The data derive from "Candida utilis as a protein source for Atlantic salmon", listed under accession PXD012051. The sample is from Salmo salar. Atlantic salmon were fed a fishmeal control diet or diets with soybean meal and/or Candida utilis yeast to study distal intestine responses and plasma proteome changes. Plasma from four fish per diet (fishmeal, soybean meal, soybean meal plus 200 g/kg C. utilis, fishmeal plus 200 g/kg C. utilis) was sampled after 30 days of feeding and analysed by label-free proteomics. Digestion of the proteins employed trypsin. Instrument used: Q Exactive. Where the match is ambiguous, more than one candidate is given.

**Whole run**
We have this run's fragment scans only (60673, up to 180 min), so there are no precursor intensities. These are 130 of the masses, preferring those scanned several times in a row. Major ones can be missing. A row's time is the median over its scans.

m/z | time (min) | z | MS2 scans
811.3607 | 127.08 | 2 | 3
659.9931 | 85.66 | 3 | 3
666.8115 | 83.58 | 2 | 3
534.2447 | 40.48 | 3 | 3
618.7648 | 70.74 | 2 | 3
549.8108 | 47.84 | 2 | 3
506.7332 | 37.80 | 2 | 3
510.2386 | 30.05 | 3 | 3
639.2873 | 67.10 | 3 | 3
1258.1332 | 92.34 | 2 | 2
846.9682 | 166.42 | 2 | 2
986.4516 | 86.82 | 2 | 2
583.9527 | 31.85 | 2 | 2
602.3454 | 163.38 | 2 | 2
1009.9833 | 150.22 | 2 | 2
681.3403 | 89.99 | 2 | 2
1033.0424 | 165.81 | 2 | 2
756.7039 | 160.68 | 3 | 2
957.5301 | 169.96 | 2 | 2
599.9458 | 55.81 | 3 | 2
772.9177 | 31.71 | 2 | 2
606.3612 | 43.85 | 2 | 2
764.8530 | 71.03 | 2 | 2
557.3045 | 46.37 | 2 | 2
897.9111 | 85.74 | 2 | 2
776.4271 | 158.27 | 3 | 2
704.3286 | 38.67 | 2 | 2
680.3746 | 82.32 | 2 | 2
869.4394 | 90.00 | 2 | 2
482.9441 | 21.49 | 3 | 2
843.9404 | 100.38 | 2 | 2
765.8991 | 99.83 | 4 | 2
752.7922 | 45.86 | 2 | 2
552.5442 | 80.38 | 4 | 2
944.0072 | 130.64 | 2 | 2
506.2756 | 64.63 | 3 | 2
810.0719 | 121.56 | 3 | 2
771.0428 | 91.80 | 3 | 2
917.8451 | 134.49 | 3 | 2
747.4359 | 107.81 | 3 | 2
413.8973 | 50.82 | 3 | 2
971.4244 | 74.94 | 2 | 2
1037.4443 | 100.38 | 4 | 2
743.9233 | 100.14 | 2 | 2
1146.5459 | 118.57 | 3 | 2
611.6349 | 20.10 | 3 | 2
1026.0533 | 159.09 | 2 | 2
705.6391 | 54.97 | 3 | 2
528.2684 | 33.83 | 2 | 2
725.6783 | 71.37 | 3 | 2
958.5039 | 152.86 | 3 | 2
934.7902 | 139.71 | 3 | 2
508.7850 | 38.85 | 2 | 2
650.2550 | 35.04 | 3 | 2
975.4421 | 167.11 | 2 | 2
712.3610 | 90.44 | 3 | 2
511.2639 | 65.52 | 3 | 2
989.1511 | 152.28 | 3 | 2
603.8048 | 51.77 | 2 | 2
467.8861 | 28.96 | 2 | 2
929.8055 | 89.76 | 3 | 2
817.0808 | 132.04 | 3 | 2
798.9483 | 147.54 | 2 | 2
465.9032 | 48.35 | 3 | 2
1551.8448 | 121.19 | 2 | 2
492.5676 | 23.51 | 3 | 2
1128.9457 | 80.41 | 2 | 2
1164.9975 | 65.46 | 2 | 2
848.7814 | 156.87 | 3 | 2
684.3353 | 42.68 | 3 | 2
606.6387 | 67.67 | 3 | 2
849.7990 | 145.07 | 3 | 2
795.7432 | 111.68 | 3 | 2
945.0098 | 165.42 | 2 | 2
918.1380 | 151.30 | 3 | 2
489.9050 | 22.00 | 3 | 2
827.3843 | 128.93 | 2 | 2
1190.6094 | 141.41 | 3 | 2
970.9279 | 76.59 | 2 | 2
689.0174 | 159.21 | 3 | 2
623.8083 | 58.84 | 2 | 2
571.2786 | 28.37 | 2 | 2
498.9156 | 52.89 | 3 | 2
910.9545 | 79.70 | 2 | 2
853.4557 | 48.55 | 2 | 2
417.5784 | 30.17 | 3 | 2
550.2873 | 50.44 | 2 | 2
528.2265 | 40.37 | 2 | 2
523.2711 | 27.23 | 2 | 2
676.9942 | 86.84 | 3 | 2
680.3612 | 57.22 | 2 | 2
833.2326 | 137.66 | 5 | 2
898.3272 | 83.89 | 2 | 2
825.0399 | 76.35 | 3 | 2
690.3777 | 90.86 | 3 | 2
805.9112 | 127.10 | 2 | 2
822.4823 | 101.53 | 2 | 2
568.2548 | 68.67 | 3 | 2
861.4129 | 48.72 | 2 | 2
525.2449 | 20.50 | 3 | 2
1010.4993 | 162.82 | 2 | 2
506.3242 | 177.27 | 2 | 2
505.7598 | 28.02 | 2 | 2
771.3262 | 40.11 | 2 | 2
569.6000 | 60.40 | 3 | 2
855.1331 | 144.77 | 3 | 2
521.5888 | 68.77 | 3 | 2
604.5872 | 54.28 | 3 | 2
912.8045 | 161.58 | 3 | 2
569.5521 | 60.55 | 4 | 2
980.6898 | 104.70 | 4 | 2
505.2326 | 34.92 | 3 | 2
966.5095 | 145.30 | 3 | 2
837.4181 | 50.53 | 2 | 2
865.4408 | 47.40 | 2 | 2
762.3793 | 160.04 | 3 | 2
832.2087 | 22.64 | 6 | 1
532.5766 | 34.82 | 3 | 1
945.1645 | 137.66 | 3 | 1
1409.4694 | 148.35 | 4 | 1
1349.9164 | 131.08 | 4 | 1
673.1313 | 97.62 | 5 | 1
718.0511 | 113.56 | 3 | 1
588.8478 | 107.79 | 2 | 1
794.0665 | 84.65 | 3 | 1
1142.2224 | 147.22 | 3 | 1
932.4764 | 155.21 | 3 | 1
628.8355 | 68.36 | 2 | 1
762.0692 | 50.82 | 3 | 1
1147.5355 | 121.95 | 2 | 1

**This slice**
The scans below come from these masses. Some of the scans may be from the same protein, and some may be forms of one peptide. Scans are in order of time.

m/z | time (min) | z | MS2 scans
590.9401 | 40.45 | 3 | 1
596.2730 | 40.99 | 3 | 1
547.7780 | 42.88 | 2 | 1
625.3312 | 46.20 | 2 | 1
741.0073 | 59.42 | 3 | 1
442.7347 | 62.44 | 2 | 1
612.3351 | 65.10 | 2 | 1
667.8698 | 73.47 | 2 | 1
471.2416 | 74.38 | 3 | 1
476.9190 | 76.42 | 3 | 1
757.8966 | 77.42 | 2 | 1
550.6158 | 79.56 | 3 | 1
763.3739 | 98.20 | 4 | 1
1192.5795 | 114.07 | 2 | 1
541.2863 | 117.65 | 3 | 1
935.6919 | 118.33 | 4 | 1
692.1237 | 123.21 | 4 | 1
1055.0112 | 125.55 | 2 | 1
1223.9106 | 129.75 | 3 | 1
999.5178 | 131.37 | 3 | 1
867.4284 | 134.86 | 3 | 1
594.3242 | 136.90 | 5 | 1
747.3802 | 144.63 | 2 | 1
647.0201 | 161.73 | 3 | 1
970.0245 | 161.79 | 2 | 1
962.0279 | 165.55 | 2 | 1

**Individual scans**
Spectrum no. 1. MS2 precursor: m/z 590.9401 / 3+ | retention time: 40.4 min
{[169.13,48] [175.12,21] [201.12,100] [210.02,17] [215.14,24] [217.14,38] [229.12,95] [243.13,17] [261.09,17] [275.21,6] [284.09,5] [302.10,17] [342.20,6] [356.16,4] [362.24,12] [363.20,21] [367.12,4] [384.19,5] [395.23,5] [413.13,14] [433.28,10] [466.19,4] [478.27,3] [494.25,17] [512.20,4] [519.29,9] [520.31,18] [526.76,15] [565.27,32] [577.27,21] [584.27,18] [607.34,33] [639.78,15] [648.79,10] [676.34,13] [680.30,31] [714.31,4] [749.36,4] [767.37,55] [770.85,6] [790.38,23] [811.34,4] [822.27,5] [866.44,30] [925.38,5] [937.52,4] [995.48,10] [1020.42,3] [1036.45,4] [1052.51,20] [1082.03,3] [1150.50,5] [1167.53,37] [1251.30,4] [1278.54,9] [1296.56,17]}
Candidate sequences:
* MAALSEDGRYGLNC[Carbamidomethyl]GR selected as M+1 - 50%
Source protein: RNA polymerase II elongation factor ELL2 isoform X1 (LOC106565193, A0A1S3LAL2), if the peptide is right
Explained peaks: 1167.53 = y10, 175.12 = y1, 1052.51 = y9, 584.27 = y10++, 1296.56 = y11, 526.76 = y9++, 639.78 = y11-H2O++, 995.48 = y8, 648.79 = y11++, 1278.54 = y11-H2O, 1150.50 = y10-NH3

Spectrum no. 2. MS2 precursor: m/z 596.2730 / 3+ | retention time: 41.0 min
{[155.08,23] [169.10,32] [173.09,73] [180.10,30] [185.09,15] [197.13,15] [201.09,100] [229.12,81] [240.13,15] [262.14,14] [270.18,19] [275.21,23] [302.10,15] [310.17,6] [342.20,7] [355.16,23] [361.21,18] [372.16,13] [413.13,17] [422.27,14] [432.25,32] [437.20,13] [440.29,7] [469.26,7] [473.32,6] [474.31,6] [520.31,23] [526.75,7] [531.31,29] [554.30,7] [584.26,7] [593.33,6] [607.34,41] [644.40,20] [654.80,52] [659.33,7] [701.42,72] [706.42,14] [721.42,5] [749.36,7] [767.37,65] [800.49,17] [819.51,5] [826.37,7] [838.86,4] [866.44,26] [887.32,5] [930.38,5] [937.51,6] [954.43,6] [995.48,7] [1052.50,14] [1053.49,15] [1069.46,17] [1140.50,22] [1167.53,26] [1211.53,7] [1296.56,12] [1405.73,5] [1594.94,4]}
Candidate sequences: unidentified

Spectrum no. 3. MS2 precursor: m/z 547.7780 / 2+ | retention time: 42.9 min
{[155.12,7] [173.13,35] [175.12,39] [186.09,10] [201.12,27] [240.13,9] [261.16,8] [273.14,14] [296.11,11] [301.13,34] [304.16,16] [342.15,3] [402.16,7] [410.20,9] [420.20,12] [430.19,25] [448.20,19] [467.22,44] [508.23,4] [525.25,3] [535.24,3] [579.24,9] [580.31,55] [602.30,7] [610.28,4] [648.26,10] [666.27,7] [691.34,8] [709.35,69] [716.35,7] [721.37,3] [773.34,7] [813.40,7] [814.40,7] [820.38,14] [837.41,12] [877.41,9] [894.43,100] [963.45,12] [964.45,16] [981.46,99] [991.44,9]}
Candidate sequences:
* LSGQELYER - 99%
Source protein: Apolipoprotein B-100 (apoba, A0A1S3SQ44)
Explained peaks: 894.43 = y7, 981.46 = y8, 709.35 = y5, 580.31 = y4, 467.22 = y3, 175.12 = y1, 173.13 = a2, 201.12 = b2, 304.16 = y2, 820.38 = y6-NH3, 963.45 = y8-H2O, 837.41 = y6, 186.09 = internal GQ, 877.41 = y7-NH3, 410.20 = y6-H2O++, 240.13 = b3-H2O, 691.34 = y5-H2O, 402.16 = internal SGQE, 535.24 = internal ELYE

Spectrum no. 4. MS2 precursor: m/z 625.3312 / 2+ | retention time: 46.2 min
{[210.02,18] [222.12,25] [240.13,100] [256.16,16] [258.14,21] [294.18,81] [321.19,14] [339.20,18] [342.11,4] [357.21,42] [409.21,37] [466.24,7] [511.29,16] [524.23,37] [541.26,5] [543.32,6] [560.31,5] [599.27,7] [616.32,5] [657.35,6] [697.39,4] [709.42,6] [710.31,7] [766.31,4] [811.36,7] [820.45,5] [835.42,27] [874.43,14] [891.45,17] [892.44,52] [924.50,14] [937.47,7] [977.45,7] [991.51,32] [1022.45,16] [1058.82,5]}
Candidate sequences:
* KEVIEQM[Oxidation]EVK selected as M+1 - 40%
Source protein: Exocyst complex component 5 (LOC106593771, A0A1S3QMQ2), if the peptide is right
Explained peaks: 240.13 = b2-H2O, 892.44 = y7, 357.21 = b3, 991.51 = y8, 258.14 = b2, 339.20 = b3-H2O, 874.43 = b7, 616.32 = prec-NH3++

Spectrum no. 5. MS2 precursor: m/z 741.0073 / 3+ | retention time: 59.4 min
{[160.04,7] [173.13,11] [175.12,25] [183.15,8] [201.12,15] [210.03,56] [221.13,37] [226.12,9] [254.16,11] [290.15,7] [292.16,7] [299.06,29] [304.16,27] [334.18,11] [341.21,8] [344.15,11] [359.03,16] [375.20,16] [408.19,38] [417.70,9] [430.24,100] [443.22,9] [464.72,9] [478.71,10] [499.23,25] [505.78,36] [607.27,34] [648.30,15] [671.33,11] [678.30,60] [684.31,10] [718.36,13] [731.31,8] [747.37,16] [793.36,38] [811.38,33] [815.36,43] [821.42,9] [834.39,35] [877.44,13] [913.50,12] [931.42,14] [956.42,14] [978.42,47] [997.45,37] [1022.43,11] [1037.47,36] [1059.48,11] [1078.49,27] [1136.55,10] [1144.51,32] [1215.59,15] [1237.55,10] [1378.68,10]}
Candidate sequences:
* C[Carbamidomethyl]RVPGTYYFVYHASSEER - 99%
Source protein: Complement C1q subcomponent subunit C (c1qc, A0ABM3CI90)
Explained peaks: 678.30 = y6, 978.42 = y8, 815.36 = y7, 408.19 = y7++, 997.45 = b8, 834.39 = b7, 607.27 = y5, 1144.51 = b9, 304.16 = y2, 499.23 = b8++, 175.12 = y1, 671.33 = b6, 1059.48 = y9-H2O, 417.70 = b7++

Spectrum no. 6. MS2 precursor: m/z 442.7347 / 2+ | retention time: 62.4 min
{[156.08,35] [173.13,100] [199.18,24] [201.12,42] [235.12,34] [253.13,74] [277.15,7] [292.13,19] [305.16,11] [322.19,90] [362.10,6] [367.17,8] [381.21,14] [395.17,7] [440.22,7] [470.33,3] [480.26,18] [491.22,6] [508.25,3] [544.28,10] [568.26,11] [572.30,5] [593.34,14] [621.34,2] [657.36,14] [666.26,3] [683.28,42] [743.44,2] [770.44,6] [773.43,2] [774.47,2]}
Candidate sequences:
* SGFLLNPH - 99%
Source protein: Complement C1q subcomponent subunit C (c1qc, A0ABM3CI90)
Explained peaks: 253.13 = y2, 156.08 = y1, 235.12 = y2-H2O, 292.13 = b3, 480.26 = y4, 593.34 = y5, 367.17 = y3

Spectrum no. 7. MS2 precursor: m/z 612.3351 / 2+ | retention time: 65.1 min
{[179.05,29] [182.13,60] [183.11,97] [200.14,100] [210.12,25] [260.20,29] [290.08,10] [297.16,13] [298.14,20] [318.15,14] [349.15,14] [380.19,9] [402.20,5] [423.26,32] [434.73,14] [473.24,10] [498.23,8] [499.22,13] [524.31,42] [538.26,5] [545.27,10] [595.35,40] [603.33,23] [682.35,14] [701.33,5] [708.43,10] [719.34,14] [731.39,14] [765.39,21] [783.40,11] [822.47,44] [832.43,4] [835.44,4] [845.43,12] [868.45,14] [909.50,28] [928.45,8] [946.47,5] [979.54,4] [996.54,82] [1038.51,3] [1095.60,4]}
Candidate sequences:
* QVSSGGLATYLK - 99%
Source protein: Complement C1q subcomponent subunit C (c1qc, A0ABM3CI90)
Explained peaks: 200.14 = a2, 996.54 = y10, 822.47 = y8, 524.31 = y4, 595.35 = y5, 423.26 = y3, 260.20 = y2, 909.50 = y9, 210.12 = b2-H2O, 603.33 = prec-H2O++, 298.14 = b3-NH3, 682.35 = b8-H2O, 297.16 = b3-H2O, 499.22 = b6-NH3, 783.40 = b9-H2O, 708.43 = y6, 498.23 = b6-H2O, 402.20 = b4, 946.47 = b10-H2O, 1095.60 = y11

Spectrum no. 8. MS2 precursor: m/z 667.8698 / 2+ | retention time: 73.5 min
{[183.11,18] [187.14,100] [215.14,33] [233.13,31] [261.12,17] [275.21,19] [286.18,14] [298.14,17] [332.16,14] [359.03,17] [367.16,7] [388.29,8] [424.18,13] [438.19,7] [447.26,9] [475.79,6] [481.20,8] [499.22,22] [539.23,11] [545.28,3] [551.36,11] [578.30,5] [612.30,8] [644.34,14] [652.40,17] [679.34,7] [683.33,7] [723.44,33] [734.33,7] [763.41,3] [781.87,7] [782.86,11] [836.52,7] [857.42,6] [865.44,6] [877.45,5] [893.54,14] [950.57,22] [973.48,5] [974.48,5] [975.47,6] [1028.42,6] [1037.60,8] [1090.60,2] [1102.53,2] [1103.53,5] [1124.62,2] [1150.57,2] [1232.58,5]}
Candidate sequences:
* [Gln->pyro-Glu]-QVSSGGLATYLKK - 99%
Source protein: Complement C1q subcomponent subunit C (c1qc, A0ABM3CI90)
Explained peaks: 723.44 = y6, 950.57 = y9, 499.22 = b6, 275.21 = y2, 183.11 = a2, 298.14 = b3, 652.40 = y5, 286.18 = internal LAT, 893.54 = y8, 424.18 = b5-H2O, 551.36 = y4, 388.29 = y3, 481.20 = b6-H2O, 1037.60 = y10, 612.30 = b7, 367.16 = b4-H2O, 836.52 = y7, 683.33 = b8, 475.79 = y9++, 1124.62 = y11

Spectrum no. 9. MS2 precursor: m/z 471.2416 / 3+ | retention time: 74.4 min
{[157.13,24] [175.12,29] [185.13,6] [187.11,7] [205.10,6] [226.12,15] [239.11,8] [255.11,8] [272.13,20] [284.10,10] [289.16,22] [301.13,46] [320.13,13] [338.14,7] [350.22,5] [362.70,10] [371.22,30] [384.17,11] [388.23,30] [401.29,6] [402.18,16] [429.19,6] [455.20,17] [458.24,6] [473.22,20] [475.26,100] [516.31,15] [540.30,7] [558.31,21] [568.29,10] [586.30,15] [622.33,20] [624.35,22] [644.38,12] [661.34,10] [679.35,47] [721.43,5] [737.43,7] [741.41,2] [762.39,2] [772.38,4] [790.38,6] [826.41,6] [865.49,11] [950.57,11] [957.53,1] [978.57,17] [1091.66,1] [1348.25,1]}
Candidate sequences:
* YHTAIFGFSVNR - 99%
Source protein: Apolipoprotein B-100 (apoba, A0A1S3SQ44)
Explained peaks: 475.26 = y4, 679.35 = y6, 301.13 = b2, 388.23 = y3, 175.12 = y1, 157.13 = internal AI-CO, 289.16 = y2, 272.13 = y2-NH3, 622.33 = y5, 473.22 = b4, 455.20 = b4-H2O, 402.18 = b3, 586.30 = b5, 384.17 = b3-H2O, 568.29 = b5-H2O, 661.34 = y6-H2O, 239.11 = internal HT, 187.11 = internal SV, 205.10 = internal FG, 790.38 = b7, 826.41 = y7, 458.24 = y4-NH3, 185.13 = internal AI, 772.38 = b7-H2O, 762.39 = a7

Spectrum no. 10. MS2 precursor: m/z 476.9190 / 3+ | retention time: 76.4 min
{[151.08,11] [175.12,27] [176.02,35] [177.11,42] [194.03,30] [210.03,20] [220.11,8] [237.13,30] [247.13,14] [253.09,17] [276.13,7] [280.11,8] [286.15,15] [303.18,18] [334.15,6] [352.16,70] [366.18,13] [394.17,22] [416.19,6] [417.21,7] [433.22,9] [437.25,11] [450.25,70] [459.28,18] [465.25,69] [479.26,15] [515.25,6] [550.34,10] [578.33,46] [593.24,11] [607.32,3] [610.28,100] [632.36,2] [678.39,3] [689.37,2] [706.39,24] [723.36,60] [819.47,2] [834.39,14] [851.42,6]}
Candidate sequences:
* VHDLLQLC[Carbamidomethyl]FQR - 99%
Source protein: Apolipoprotein B-100 (apoba, A0A1S3SQ44)
Explained peaks: 610.28 = y4, 352.16 = b3, 450.25 = y3, 465.25 = b4, 723.36 = y5, 578.33 = b5, 237.13 = b2, 175.12 = y1, 706.39 = b6, 303.18 = y2, 253.09 = internal HD, 286.15 = y2-NH3, 479.26 = internal HDLL, 834.39 = y6-NH3, 366.18 = internal HDL, 437.25 = a4, 550.34 = a5, 433.22 = y3-NH3, 276.13 = internal FQ, 334.15 = b3-H2O, 851.42 = y6, 678.39 = a6, 819.47 = b7

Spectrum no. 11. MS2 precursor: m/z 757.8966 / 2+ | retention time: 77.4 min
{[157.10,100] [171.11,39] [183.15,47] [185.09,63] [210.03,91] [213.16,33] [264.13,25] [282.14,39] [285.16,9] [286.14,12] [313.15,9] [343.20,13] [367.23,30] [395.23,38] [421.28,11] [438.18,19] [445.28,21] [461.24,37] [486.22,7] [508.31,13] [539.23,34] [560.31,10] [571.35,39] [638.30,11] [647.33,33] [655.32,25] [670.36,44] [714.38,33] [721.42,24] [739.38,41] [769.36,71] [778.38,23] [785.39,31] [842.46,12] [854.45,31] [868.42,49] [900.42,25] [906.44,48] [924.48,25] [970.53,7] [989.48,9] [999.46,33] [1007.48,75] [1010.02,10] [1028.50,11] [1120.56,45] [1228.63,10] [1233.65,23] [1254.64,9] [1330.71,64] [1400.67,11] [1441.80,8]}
Candidate sequences:
* SPPLLTGAMSVANEK - 99%
Source protein: a variant or close relative of Ependymin (EPD, B5XCW9)
Explained peaks: 157.10 = a2, 1007.48 = y10, 1330.71 = y13, 185.09 = b2, 906.44 = y9, 1120.56 = y11, 282.14 = b3, 171.11 = internal VA, 395.23 = b4, 461.24 = y4, 647.33 = y6, 714.38 = y14++, 367.23 = a4, 264.13 = b3-H2O, 778.38 = y7, 1233.65 = y12, 508.31 = b5, 343.20 = internal LTGA, 421.28 = internal PPLL, 560.31 = y5, 989.48 = y10-H2O

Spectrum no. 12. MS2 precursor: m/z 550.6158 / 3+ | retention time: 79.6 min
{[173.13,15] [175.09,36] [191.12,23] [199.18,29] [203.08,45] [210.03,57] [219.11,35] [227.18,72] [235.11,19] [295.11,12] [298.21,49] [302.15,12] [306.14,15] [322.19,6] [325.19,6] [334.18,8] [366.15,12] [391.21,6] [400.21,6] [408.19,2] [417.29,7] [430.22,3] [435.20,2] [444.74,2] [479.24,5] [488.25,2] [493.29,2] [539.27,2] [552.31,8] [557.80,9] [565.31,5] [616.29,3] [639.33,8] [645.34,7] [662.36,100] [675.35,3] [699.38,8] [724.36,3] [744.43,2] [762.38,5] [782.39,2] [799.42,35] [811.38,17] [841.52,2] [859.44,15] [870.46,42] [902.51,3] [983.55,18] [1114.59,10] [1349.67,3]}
Candidate sequences:
* MAVAYMLAHPYGVAR - 99%
Source protein: Alpha-amylase (LOC100136478, A0ABM3EGJ1)
Explained peaks: 662.36 = y6, 203.08 = b2, 870.46 = y8, 175.09 = a2, 799.42 = y7, 235.11 = internal AY, 983.55 = y9, 366.15 = internal AYM, 295.11 = internal YM, 302.15 = b3, 1114.59 = y10, 557.80 = y10++, 639.33 = y11++, 334.18 = internal VAY, 645.34 = y6-NH3, 400.21 = y7++, 322.19 = internal LAH, 565.31 = y5, 479.24 = internal AYML, 488.25 = internal PYGVA, 782.39 = y7-NH3

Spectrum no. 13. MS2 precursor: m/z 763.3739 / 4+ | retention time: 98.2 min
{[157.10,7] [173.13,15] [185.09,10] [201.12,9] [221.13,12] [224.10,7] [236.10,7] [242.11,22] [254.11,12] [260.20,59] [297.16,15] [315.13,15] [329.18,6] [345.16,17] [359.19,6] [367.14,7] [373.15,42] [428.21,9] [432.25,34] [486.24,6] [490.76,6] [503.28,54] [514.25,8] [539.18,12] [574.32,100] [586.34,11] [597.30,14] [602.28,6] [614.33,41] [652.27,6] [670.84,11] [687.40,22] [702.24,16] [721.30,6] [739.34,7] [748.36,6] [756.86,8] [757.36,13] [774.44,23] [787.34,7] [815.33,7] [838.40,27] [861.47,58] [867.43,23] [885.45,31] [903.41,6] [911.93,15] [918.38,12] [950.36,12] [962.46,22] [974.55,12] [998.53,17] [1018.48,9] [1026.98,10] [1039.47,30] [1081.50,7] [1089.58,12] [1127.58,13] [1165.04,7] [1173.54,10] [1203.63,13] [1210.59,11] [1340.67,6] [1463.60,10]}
Candidate sequences:
* KLPSGMPSSLETFYGDHNDISSIAAGDLK - 99%
Source protein: Lumican (lum, A0A1S3N0Y4)
Explained peaks: 574.32 = y6, 260.20 = y2, 861.47 = y9, 503.28 = y5, 373.15 = internal PSGM, 614.33 = b6, 432.25 = y4, 885.45 = b9, 838.40 = y16++, 867.43 = b9-H2O, 774.44 = y8, 242.11 = internal PSG, 962.46 = y18++, 687.40 = y7, 998.53 = b10, 173.13 = internal SL-CO, 315.13 = internal AAGD, 911.93 = y17++, 597.30 = b6-NH3, 1127.58 = b11, 1203.63 = y12, 1089.58 = y11, 974.55 = y10, 670.84 = y13++, 586.34 = a6, 185.09 = internal PS, 1173.54 = b22-H2O++, 1026.98 = y19++, 1018.48 = y19-NH3++, 201.12 = internal SL, 514.25 = internal PSSLE, 157.10 = internal PS-CO, 367.14 = internal DHN, 224.10 = internal PSG-H2O, 490.76 = b10-H2O++, 748.36 = y15-NH3++, 1340.67 = y13, 359.19 = internal SSIA

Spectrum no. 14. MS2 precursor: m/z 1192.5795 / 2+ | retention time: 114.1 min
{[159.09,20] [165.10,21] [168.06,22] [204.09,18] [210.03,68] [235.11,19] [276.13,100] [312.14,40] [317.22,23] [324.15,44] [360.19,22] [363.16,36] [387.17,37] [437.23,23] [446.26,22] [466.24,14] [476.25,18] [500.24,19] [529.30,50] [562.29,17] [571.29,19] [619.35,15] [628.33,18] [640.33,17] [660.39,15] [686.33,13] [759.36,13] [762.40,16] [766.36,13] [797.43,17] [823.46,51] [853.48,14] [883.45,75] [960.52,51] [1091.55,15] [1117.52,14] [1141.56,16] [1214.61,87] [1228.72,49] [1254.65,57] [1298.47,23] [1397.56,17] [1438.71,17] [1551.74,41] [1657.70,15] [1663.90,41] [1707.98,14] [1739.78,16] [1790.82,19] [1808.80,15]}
Candidate sequences:
* LSFQVAWNMNTMHYTIEGLK selected as M+1 - 90%
Source protein: Apolipoprotein B-100 (apoba, A0A1S3SQ44)
Explained peaks: 960.52 = y8, 823.46 = y7, 1551.74 = y13, 363.16 = internal SFQ, 317.22 = y3, 446.26 = y4, 159.09 = imm. W, 1790.82 = y15-H2O, 476.25 = b4, 628.33 = b6-H2O, 660.39 = y6, 1091.55 = y9

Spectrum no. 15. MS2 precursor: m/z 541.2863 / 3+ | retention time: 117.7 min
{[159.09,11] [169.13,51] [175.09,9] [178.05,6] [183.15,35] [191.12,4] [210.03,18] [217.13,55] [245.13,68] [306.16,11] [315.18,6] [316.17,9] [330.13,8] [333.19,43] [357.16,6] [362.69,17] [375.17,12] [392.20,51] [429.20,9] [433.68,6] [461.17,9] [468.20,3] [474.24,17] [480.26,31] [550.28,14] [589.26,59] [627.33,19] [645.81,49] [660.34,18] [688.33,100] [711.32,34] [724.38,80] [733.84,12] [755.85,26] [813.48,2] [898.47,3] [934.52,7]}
Candidate sequences:
* KMDVDVPLPFFWK - 99%
Source protein: Apolipoprotein B-100 (apoba, A0A1S3SQ44)
Explained peaks: 688.33 = b6, 724.38 = y5, 245.13 = internal PF, 589.26 = b5, 217.13 = internal PF-CO, 392.20 = internal PFF, 333.19 = y2, 480.26 = y3, 627.33 = y4, 660.34 = a6, 362.69 = y5++, 474.24 = b4, 375.17 = b3, 159.09 = imm. W, 429.20 = internal DVDV, 316.17 = y2-NH3, 461.17 = internal MDVD, 330.13 = internal DVD, 934.52 = y7, 315.18 = y2-H2O, 357.16 = b3-H2O, 898.47 = b8

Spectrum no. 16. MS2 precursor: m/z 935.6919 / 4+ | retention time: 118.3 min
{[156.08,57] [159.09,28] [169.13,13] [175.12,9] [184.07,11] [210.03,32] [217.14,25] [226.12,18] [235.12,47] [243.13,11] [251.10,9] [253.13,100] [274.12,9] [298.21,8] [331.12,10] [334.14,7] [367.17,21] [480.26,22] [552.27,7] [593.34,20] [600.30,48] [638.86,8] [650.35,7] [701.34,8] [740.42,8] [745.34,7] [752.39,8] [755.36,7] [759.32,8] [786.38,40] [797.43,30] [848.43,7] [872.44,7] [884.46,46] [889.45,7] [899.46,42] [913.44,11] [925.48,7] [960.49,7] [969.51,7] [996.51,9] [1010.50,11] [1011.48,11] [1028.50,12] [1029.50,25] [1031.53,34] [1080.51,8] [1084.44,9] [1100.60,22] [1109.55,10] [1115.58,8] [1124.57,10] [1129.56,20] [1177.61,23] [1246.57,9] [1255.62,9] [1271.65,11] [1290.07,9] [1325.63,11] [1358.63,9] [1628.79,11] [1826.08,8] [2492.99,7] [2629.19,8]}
Candidate sequences:
* KDQEVWLETNDYN[Deamidated]GMTGKPEGNSLFSGFLLNPH selected as M+1 - 80%
* KDQEVWLETNDYNGMTGKPEGNSLFSGFLLNPH selected as M+2 - 5%
A deamidated peptide is hard to tell from a heavier isotope of the unmodified one.
Source protein: Complement C1q subcomponent subunit C (c1qc, A0ABM3CI90)
Explained peaks for the leading candidate: 253.13 = y2, 156.08 = y1, 600.30 = b5, 884.46 = y8, 899.46 = b7, 786.38 = b6, 1031.53 = y9, 797.43 = y7, 159.09 = imm. W, 1029.50 = b8 13C, 480.26 = y4, 367.17 = y3, 593.34 = y5, 1129.56 = b9, 226.12 = b2-H2O, 1028.50 = b8, 1628.79 = y15, 243.13 = internal LE, 1011.48 = b8-NH3, 1010.50 = b8-H2O, 331.12 = internal TND, 1109.55 = y21++, 1358.63 = b11, 740.42 = y6

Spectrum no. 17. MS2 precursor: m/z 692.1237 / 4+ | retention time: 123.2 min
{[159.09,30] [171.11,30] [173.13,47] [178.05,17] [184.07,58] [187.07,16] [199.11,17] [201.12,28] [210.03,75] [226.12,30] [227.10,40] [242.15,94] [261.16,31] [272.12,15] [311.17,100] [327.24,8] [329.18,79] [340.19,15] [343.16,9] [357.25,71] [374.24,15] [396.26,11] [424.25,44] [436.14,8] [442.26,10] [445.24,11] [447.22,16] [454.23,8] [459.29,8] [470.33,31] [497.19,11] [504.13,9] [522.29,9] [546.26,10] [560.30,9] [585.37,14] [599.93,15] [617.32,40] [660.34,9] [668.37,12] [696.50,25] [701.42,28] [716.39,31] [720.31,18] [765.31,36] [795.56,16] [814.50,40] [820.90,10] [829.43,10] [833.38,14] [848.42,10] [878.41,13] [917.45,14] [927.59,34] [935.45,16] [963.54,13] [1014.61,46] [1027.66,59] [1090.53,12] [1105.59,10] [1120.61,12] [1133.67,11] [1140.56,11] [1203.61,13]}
Candidate sequences:
* LQSIPEINEQLEHLYLQVNEINK selected as M+1 - 65%
* LQSIPEINEQLEHLYLQVN[Deamidated]QINK selected as M+1 - 20%
* LQSIPEINEQLEHLYLQVNQ[Deamidated]INK selected as M+1 - 5%
Source protein: Lumican (lum, A0A1S3N0Y4), if the peptide is right
Explained peaks for the leading candidate: 311.17 = b3-H2O, 242.15 = b2, 329.18 = b3, 424.25 = b4-H2O, 617.32 = y5, 261.16 = y2, 716.39 = y6, 340.19 = internal IPE, 374.24 = y3, 1120.61 = y9, 668.37 = b6, 442.26 = b4, 522.29 = b5-NH3, 343.16 = internal VNE

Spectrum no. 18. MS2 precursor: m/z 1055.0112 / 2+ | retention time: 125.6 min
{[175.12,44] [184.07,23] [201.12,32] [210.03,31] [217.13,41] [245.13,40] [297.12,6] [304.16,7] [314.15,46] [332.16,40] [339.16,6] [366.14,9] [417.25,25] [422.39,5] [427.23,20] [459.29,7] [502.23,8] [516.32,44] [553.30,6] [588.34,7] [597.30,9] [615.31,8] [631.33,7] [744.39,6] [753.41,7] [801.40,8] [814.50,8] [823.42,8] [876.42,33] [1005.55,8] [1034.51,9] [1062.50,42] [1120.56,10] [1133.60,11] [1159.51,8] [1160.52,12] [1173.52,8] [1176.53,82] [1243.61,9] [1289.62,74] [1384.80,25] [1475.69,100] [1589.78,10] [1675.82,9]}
Candidate sequences:
* TSPFSIWINGENMDVLER selected as M+1 - 99%
Source protein: Clusterin (CLUS, C0H9Y2)
Explained peaks: 1475.69 = y12, 1176.53 = y10, 1289.62 = y11, 314.15 = internal SPF-H2O, 175.12 = y1, 516.32 = y4, 1062.50 = y9, 217.13 = internal PF-CO, 332.16 = internal SPF, 245.13 = internal PF, 876.42 = y7, 201.12 = internal SI, 417.25 = y3, 1675.82 = y14, 1159.51 = y10-NH3, 615.31 = b6-H2O, 502.23 = b5-H2O, 801.40 = b7-H2O, 304.16 = y2, 631.33 = internal PFSIW

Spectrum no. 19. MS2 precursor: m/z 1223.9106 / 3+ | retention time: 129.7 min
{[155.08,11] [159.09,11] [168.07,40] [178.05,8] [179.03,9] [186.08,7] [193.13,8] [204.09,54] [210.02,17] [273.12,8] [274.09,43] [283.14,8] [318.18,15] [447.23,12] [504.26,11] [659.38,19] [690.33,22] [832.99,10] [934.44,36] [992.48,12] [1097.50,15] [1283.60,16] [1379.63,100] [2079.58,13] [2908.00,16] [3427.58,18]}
Candidate sequences:
* GFIVFNNDDWHLDVTLNTGMPGGAYC[Carbamidomethyl]DVISGQR selected as M+1 - 50%
Source protein: Alpha-amylase (LOC100136478, A0ABM3EGJ1), if the peptide is right
Explained peaks: 1379.63 = y13, 934.44 = y8, 690.33 = y13++, 659.38 = y6, 318.18 = b3, 1097.50 = y9, 992.48 = b17-NH3++, 447.23 = y4, 155.08 = internal PG, 159.09 = imm. W, 273.12 = internal NTG, 283.14 = internal PGGA

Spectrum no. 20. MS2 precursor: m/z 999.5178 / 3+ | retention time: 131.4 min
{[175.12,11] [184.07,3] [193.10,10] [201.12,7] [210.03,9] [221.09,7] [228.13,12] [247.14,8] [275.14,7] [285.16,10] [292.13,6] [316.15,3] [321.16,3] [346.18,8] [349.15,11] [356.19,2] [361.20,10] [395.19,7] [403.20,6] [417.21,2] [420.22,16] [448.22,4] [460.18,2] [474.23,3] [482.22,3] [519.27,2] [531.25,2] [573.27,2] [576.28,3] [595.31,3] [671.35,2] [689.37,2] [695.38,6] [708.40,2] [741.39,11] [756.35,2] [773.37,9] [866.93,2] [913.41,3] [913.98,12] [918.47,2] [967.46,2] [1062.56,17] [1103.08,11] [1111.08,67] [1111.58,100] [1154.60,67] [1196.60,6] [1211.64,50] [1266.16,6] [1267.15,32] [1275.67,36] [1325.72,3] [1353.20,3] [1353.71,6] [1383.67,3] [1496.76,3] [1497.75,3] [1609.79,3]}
Candidate sequences:
* GYAGVQISPPAESILLTSPWRPWWER - 90%
Source protein: Alpha-amylase (LOC100136478, A0ABM3EGJ1)
Explained peaks: 1111.58 = y18++ 13C, 1111.08 = y18++, 1154.60 = y19++, 1062.56 = y17++, 420.22 = a5, 913.98 = y14++, 228.13 = internal AGV, 175.12 = y1, 349.15 = b4, 193.10 = a2, 285.16 = internal GVQ, 773.37 = y5, 395.19 = internal PPAE, 221.09 = b2, 292.13 = b3, 1266.16 = y21-H2O++, 1353.71 = y23++ 13C, 448.22 = b5, 576.28 = b6, 1383.67 = y10-NH3, 595.31 = internal PPAESI, 321.16 = a4, 1353.20 = y23++, 1497.75 = y11-NH3 13C, 482.22 = internal PPAES, 1496.76 = y11-NH3, 356.19 = internal AGVQ, 671.35 = b7-H2O, 689.37 = b7, 756.35 = y5-NH3

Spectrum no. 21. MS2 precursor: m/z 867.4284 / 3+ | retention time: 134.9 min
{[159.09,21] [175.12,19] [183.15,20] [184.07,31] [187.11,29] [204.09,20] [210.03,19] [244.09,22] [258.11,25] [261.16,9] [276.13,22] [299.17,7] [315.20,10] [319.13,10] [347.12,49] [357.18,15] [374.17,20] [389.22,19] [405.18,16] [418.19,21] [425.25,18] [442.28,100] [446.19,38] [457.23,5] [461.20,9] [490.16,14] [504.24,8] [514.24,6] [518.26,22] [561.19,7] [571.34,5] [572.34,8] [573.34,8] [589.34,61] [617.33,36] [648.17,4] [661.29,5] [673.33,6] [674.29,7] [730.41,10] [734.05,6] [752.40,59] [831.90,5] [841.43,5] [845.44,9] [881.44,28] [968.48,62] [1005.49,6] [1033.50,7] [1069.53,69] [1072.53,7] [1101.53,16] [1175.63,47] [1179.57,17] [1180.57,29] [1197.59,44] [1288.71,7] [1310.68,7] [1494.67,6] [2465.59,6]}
Candidate sequences:
* IFQEVIDMGGEAIQTSEYFPLGR - 99%
Source protein: Alpha-amylase (LOC100136478, A0ABM3EGJ1)
Explained peaks: 442.28 = y4, 1069.53 = y9, 968.48 = y8, 589.34 = y5, 752.40 = y6, 1197.59 = y10, 617.33 = b5, 1180.57 = y10-NH3, 881.44 = y7, 258.11 = internal QE, 244.09 = internal GGE, 518.26 = b4, 276.13 = internal FQ, 389.22 = b3, 175.12 = y1, 425.25 = y4-NH3, 1179.57 = y10-H2O, 405.18 = internal FQE, 357.18 = internal QEV, 730.41 = b6, 845.44 = b7, 261.16 = b2, 504.24 = internal FQEV, 1033.50 = b9, 1310.68 = y11

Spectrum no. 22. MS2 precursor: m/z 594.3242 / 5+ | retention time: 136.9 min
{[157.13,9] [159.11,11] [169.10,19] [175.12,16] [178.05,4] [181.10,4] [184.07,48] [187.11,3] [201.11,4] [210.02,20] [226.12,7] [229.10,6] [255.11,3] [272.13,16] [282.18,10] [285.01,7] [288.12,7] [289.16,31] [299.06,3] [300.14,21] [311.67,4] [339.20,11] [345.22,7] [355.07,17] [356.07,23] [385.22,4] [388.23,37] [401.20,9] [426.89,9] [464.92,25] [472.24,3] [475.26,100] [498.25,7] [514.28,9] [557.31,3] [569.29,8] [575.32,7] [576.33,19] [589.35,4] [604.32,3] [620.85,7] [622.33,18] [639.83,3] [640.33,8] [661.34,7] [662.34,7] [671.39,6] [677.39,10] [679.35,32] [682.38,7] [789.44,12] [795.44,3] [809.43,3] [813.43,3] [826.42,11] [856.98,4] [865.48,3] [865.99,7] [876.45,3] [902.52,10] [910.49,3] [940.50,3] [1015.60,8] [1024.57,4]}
Against scan 9, the neutral mass is about 1555.88 Da heavier. Shared peaks include scan 9's y1, y2, y3, y4, y5, y6 and y7.
Candidate sequences:
* MPAITDALLKFINKYHTAIFGFSVNR - 90%
Source protein: Apolipoprotein B-100 (apoba, A0A1S3SQ44)
Explained peaks: 475.26 = y4, 388.23 = y3, 679.35 = y6, 289.16 = y2, 300.14 = b3, 169.10 = internal PA, 622.33 = y5, 175.12 = y1, 272.13 = y2-NH3, 159.11 = internal SV-CO, 826.42 = y7, 282.18 = internal PAI, 401.20 = internal AITD, 569.29 = internal PAITDA, 288.12 = internal TDA, 498.25 = internal PAITD, 661.34 = y6-H2O, 229.10 = b2, 201.11 = a2, 311.67 = y5++, 604.32 = y5-H2O, 187.11 = internal SV

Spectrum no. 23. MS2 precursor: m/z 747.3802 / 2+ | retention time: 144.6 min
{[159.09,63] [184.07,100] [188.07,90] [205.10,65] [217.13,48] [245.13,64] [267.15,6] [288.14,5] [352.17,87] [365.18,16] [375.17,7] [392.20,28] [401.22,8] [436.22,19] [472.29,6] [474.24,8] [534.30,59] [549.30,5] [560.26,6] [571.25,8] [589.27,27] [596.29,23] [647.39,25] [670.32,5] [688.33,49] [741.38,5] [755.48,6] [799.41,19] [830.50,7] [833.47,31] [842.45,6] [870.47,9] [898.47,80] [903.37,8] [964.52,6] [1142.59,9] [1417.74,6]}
Compared with scan 15, the neutral mass is about 128.09 Da lighter. Recurring here: scan 15's b3, b4, b5, b6 and b8. Shifted by that mass: scan 15's y2 to 205.10 (y1 here), y3 to 352.17 (y2 here), y5 to 596.29 (y4 here).
Candidate sequences:
* KMDVDVPLPFFW - 99%
Source protein: Apolipoprotein B-100 (apoba, A0A1S3SQ44)
Explained peaks: 352.17 = y2, 898.47 = b8, 205.10 = y1, 245.13 = internal PF, 159.09 = imm. W, 688.33 = b6, 217.13 = internal PF-CO, 392.20 = internal PFF, 589.27 = b5, 596.29 = y4, 870.47 = a8, 1142.59 = b10, 474.24 = b4, 571.25 = b5-H2O, 375.17 = b3, 670.32 = b6-H2O

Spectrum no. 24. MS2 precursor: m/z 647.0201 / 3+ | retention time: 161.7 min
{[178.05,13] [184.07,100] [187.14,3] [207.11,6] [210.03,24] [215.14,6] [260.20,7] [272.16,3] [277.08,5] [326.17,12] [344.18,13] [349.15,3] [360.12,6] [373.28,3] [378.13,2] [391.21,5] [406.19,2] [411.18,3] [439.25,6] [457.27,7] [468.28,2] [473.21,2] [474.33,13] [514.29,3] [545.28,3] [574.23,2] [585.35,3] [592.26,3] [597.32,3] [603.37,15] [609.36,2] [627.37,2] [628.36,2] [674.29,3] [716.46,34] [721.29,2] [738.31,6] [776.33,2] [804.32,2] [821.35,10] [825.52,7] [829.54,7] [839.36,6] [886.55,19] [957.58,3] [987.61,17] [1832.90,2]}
Candidate sequences:
* FSNLM[Oxidation]ETITGIIETLIK - 99%
Source protein: Apolipoprotein B-100 (apoba, A0A1S3SQ44)
Explained peaks: 716.46 = y6, 886.55 = y8, 987.61 = y9, 603.37 = y5, 474.33 = y4, 344.18 = internal ETI, 326.17 = internal ETI-H2O, 821.35 = b7-H2O, 260.20 = y2, 457.27 = internal IIET, 829.54 = y7, 839.36 = b7, 738.31 = b6, 360.12 = internal M[Oxidation]ET-H2O, 207.11 = a2, 349.15 = b3, 187.14 = y3++, 272.16 = internal ITG, 373.28 = y3, 585.35 = y5-H2O, 378.13 = internal M[Oxidation]ET, 721.29 = b6-NH3

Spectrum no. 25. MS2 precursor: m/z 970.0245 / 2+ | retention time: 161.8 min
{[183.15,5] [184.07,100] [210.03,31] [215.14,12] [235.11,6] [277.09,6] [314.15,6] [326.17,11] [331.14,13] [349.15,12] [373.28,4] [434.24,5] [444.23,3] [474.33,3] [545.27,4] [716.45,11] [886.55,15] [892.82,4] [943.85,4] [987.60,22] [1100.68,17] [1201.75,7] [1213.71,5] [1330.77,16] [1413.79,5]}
Same neutral mass as scan 24, at another charge and at about the same time. Shared peaks include scan 24's b3, y3, y4, y6, y8 and y9.
Candidate sequences:
* FSNLM[Oxidation]ETITGIIETLIK - 99%
Source protein: Apolipoprotein B-100 (apoba, A0A1S3SQ44)
Explained peaks: 987.60 = y9, 1100.68 = y10, 1330.77 = y12, 886.55 = y8, 331.14 = b3-H2O, 349.15 = b3, 716.45 = y6, 1201.75 = y11, 235.11 = b2, 545.27 = b5-CH4SO, 373.28 = y3, 474.33 = y4, 444.23 = b4-H2O

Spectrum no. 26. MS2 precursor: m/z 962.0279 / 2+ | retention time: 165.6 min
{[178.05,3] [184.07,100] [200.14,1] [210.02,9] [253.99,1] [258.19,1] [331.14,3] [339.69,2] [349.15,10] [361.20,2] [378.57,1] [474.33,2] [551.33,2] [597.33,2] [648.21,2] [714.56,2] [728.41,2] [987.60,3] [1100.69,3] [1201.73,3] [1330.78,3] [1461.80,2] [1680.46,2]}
Compared with scan 25, the neutral mass is about 15.99 Da lighter. The peaks in common include that scan's b3, y4, y9, y10, y11 and y12.
Candidate sequences:
* FSNLMETITGIIETLIK - 90%
Source protein: Apolipoprotein B-100 (apoba, A0A1S3SQ44)
Explained peaks: 349.15 = b3, 331.14 = b3-H2O, 1330.78 = y12, 987.60 = y9, 1201.73 = y11, 1100.69 = y10, 1461.80 = y13, 474.33 = y4

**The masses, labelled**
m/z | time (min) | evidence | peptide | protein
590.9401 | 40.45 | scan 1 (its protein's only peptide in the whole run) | MAALSEDGRYGLNC[Carbamidomethyl]GR selected as M+1 (uncertain) | RNA polymerase II elongation factor ELL2 isoform X1 (A0A1S3LAL2), if the peptide is right (rests on one peptide)
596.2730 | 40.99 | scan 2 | unknown | -
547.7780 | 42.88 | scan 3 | LSGQELYER | apoba
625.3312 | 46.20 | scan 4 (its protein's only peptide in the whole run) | KEVIEQM[Oxidation]EVK selected as M+1 (only a guess) | Exocyst complex component 5 (A0A1S3QMQ2), if the peptide is right (rests on one peptide)
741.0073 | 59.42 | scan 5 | C[Carbamidomethyl]RVPGTYYFVYHASSEER | c1qc
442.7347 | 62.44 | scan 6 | SGFLLNPH | c1qc
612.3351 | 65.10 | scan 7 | QVSSGGLATYLK | c1qc
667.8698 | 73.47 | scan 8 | [Gln->pyro-Glu]-QVSSGGLATYLKK | c1qc
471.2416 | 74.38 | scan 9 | YHTAIFGFSVNR | apoba
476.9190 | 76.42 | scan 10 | VHDLLQLC[Carbamidomethyl]FQR | apoba
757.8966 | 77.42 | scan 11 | SPPLLTGAMSVANEK | a variant or close relative of EPD
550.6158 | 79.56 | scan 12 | MAVAYMLAHPYGVAR | Alpha-amylase (A0ABM3EGJ1)
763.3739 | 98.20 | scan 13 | KLPSGMPSSLETFYGDHNDISSIAAGDLK | lum
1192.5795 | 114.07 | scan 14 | LSFQVAWNMNTMHYTIEGLK selected as M+1 | apoba
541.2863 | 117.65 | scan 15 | KMDVDVPLPFFWK | apoba
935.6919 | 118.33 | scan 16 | KDQEVWLETNDYN[Deamidated]GMTGKPEGNSLFSGFLLNPH selected as M+1 (uncertain) | c1qc
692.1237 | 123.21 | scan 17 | LQSIPEINEQLEHLYLQVNEINK selected as M+1 (uncertain) | lum, if the peptide is right
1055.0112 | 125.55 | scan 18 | TSPFSIWINGENMDVLER selected as M+1 | CLUS
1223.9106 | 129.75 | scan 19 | GFIVFNNDDWHLDVTLNTGMPGGAYC[Carbamidomethyl]DVISGQR selected as M+1 (uncertain) | Alpha-amylase (A0ABM3EGJ1), if the peptide is right
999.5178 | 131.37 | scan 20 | GYAGVQISPPAESILLTSPWRPWWER | Alpha-amylase (A0ABM3EGJ1)
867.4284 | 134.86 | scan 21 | IFQEVIDMGGEAIQTSEYFPLGR | Alpha-amylase (A0ABM3EGJ1)
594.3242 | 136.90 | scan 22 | MPAITDALLKFINKYHTAIFGFSVNR | apoba
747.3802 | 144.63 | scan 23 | KMDVDVPLPFFW | apoba
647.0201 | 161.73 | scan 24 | FSNLM[Oxidation]ETITGIIETLIK | apoba
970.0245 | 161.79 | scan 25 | FSNLM[Oxidation]ETITGIIETLIK | apoba
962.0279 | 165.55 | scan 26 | FSNLMETITGIIETLIK | apoba

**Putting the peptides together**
- Scans 3, 9, 10, 14, 15, 22, 23, 24, 25 and 26: 8 peptides of Apolipoprotein B-100 (apoba, A0A1S3SQ44). These scans cover residues 4028-4047, 4050-4075, 4147-4155, 4171-4187, 4239-4249 and 4346-4358 of its 4369 residues.
- Scans 5, 6, 7, 8 and 16: 5 peptides of Complement C1q subcomponent subunit C (c1qc, A0ABM3CI90). These scans cover residues 155-172 and 198-242 of its 242 residues.
- Scans 12, 20 and 21: 3 peptides of Alpha-amylase (LOC100136478, A0ABM3EGJ1). These scans cover residues 52-77, 246-268 and 339-353 of its 506 residues. Scan 19 may belong here too.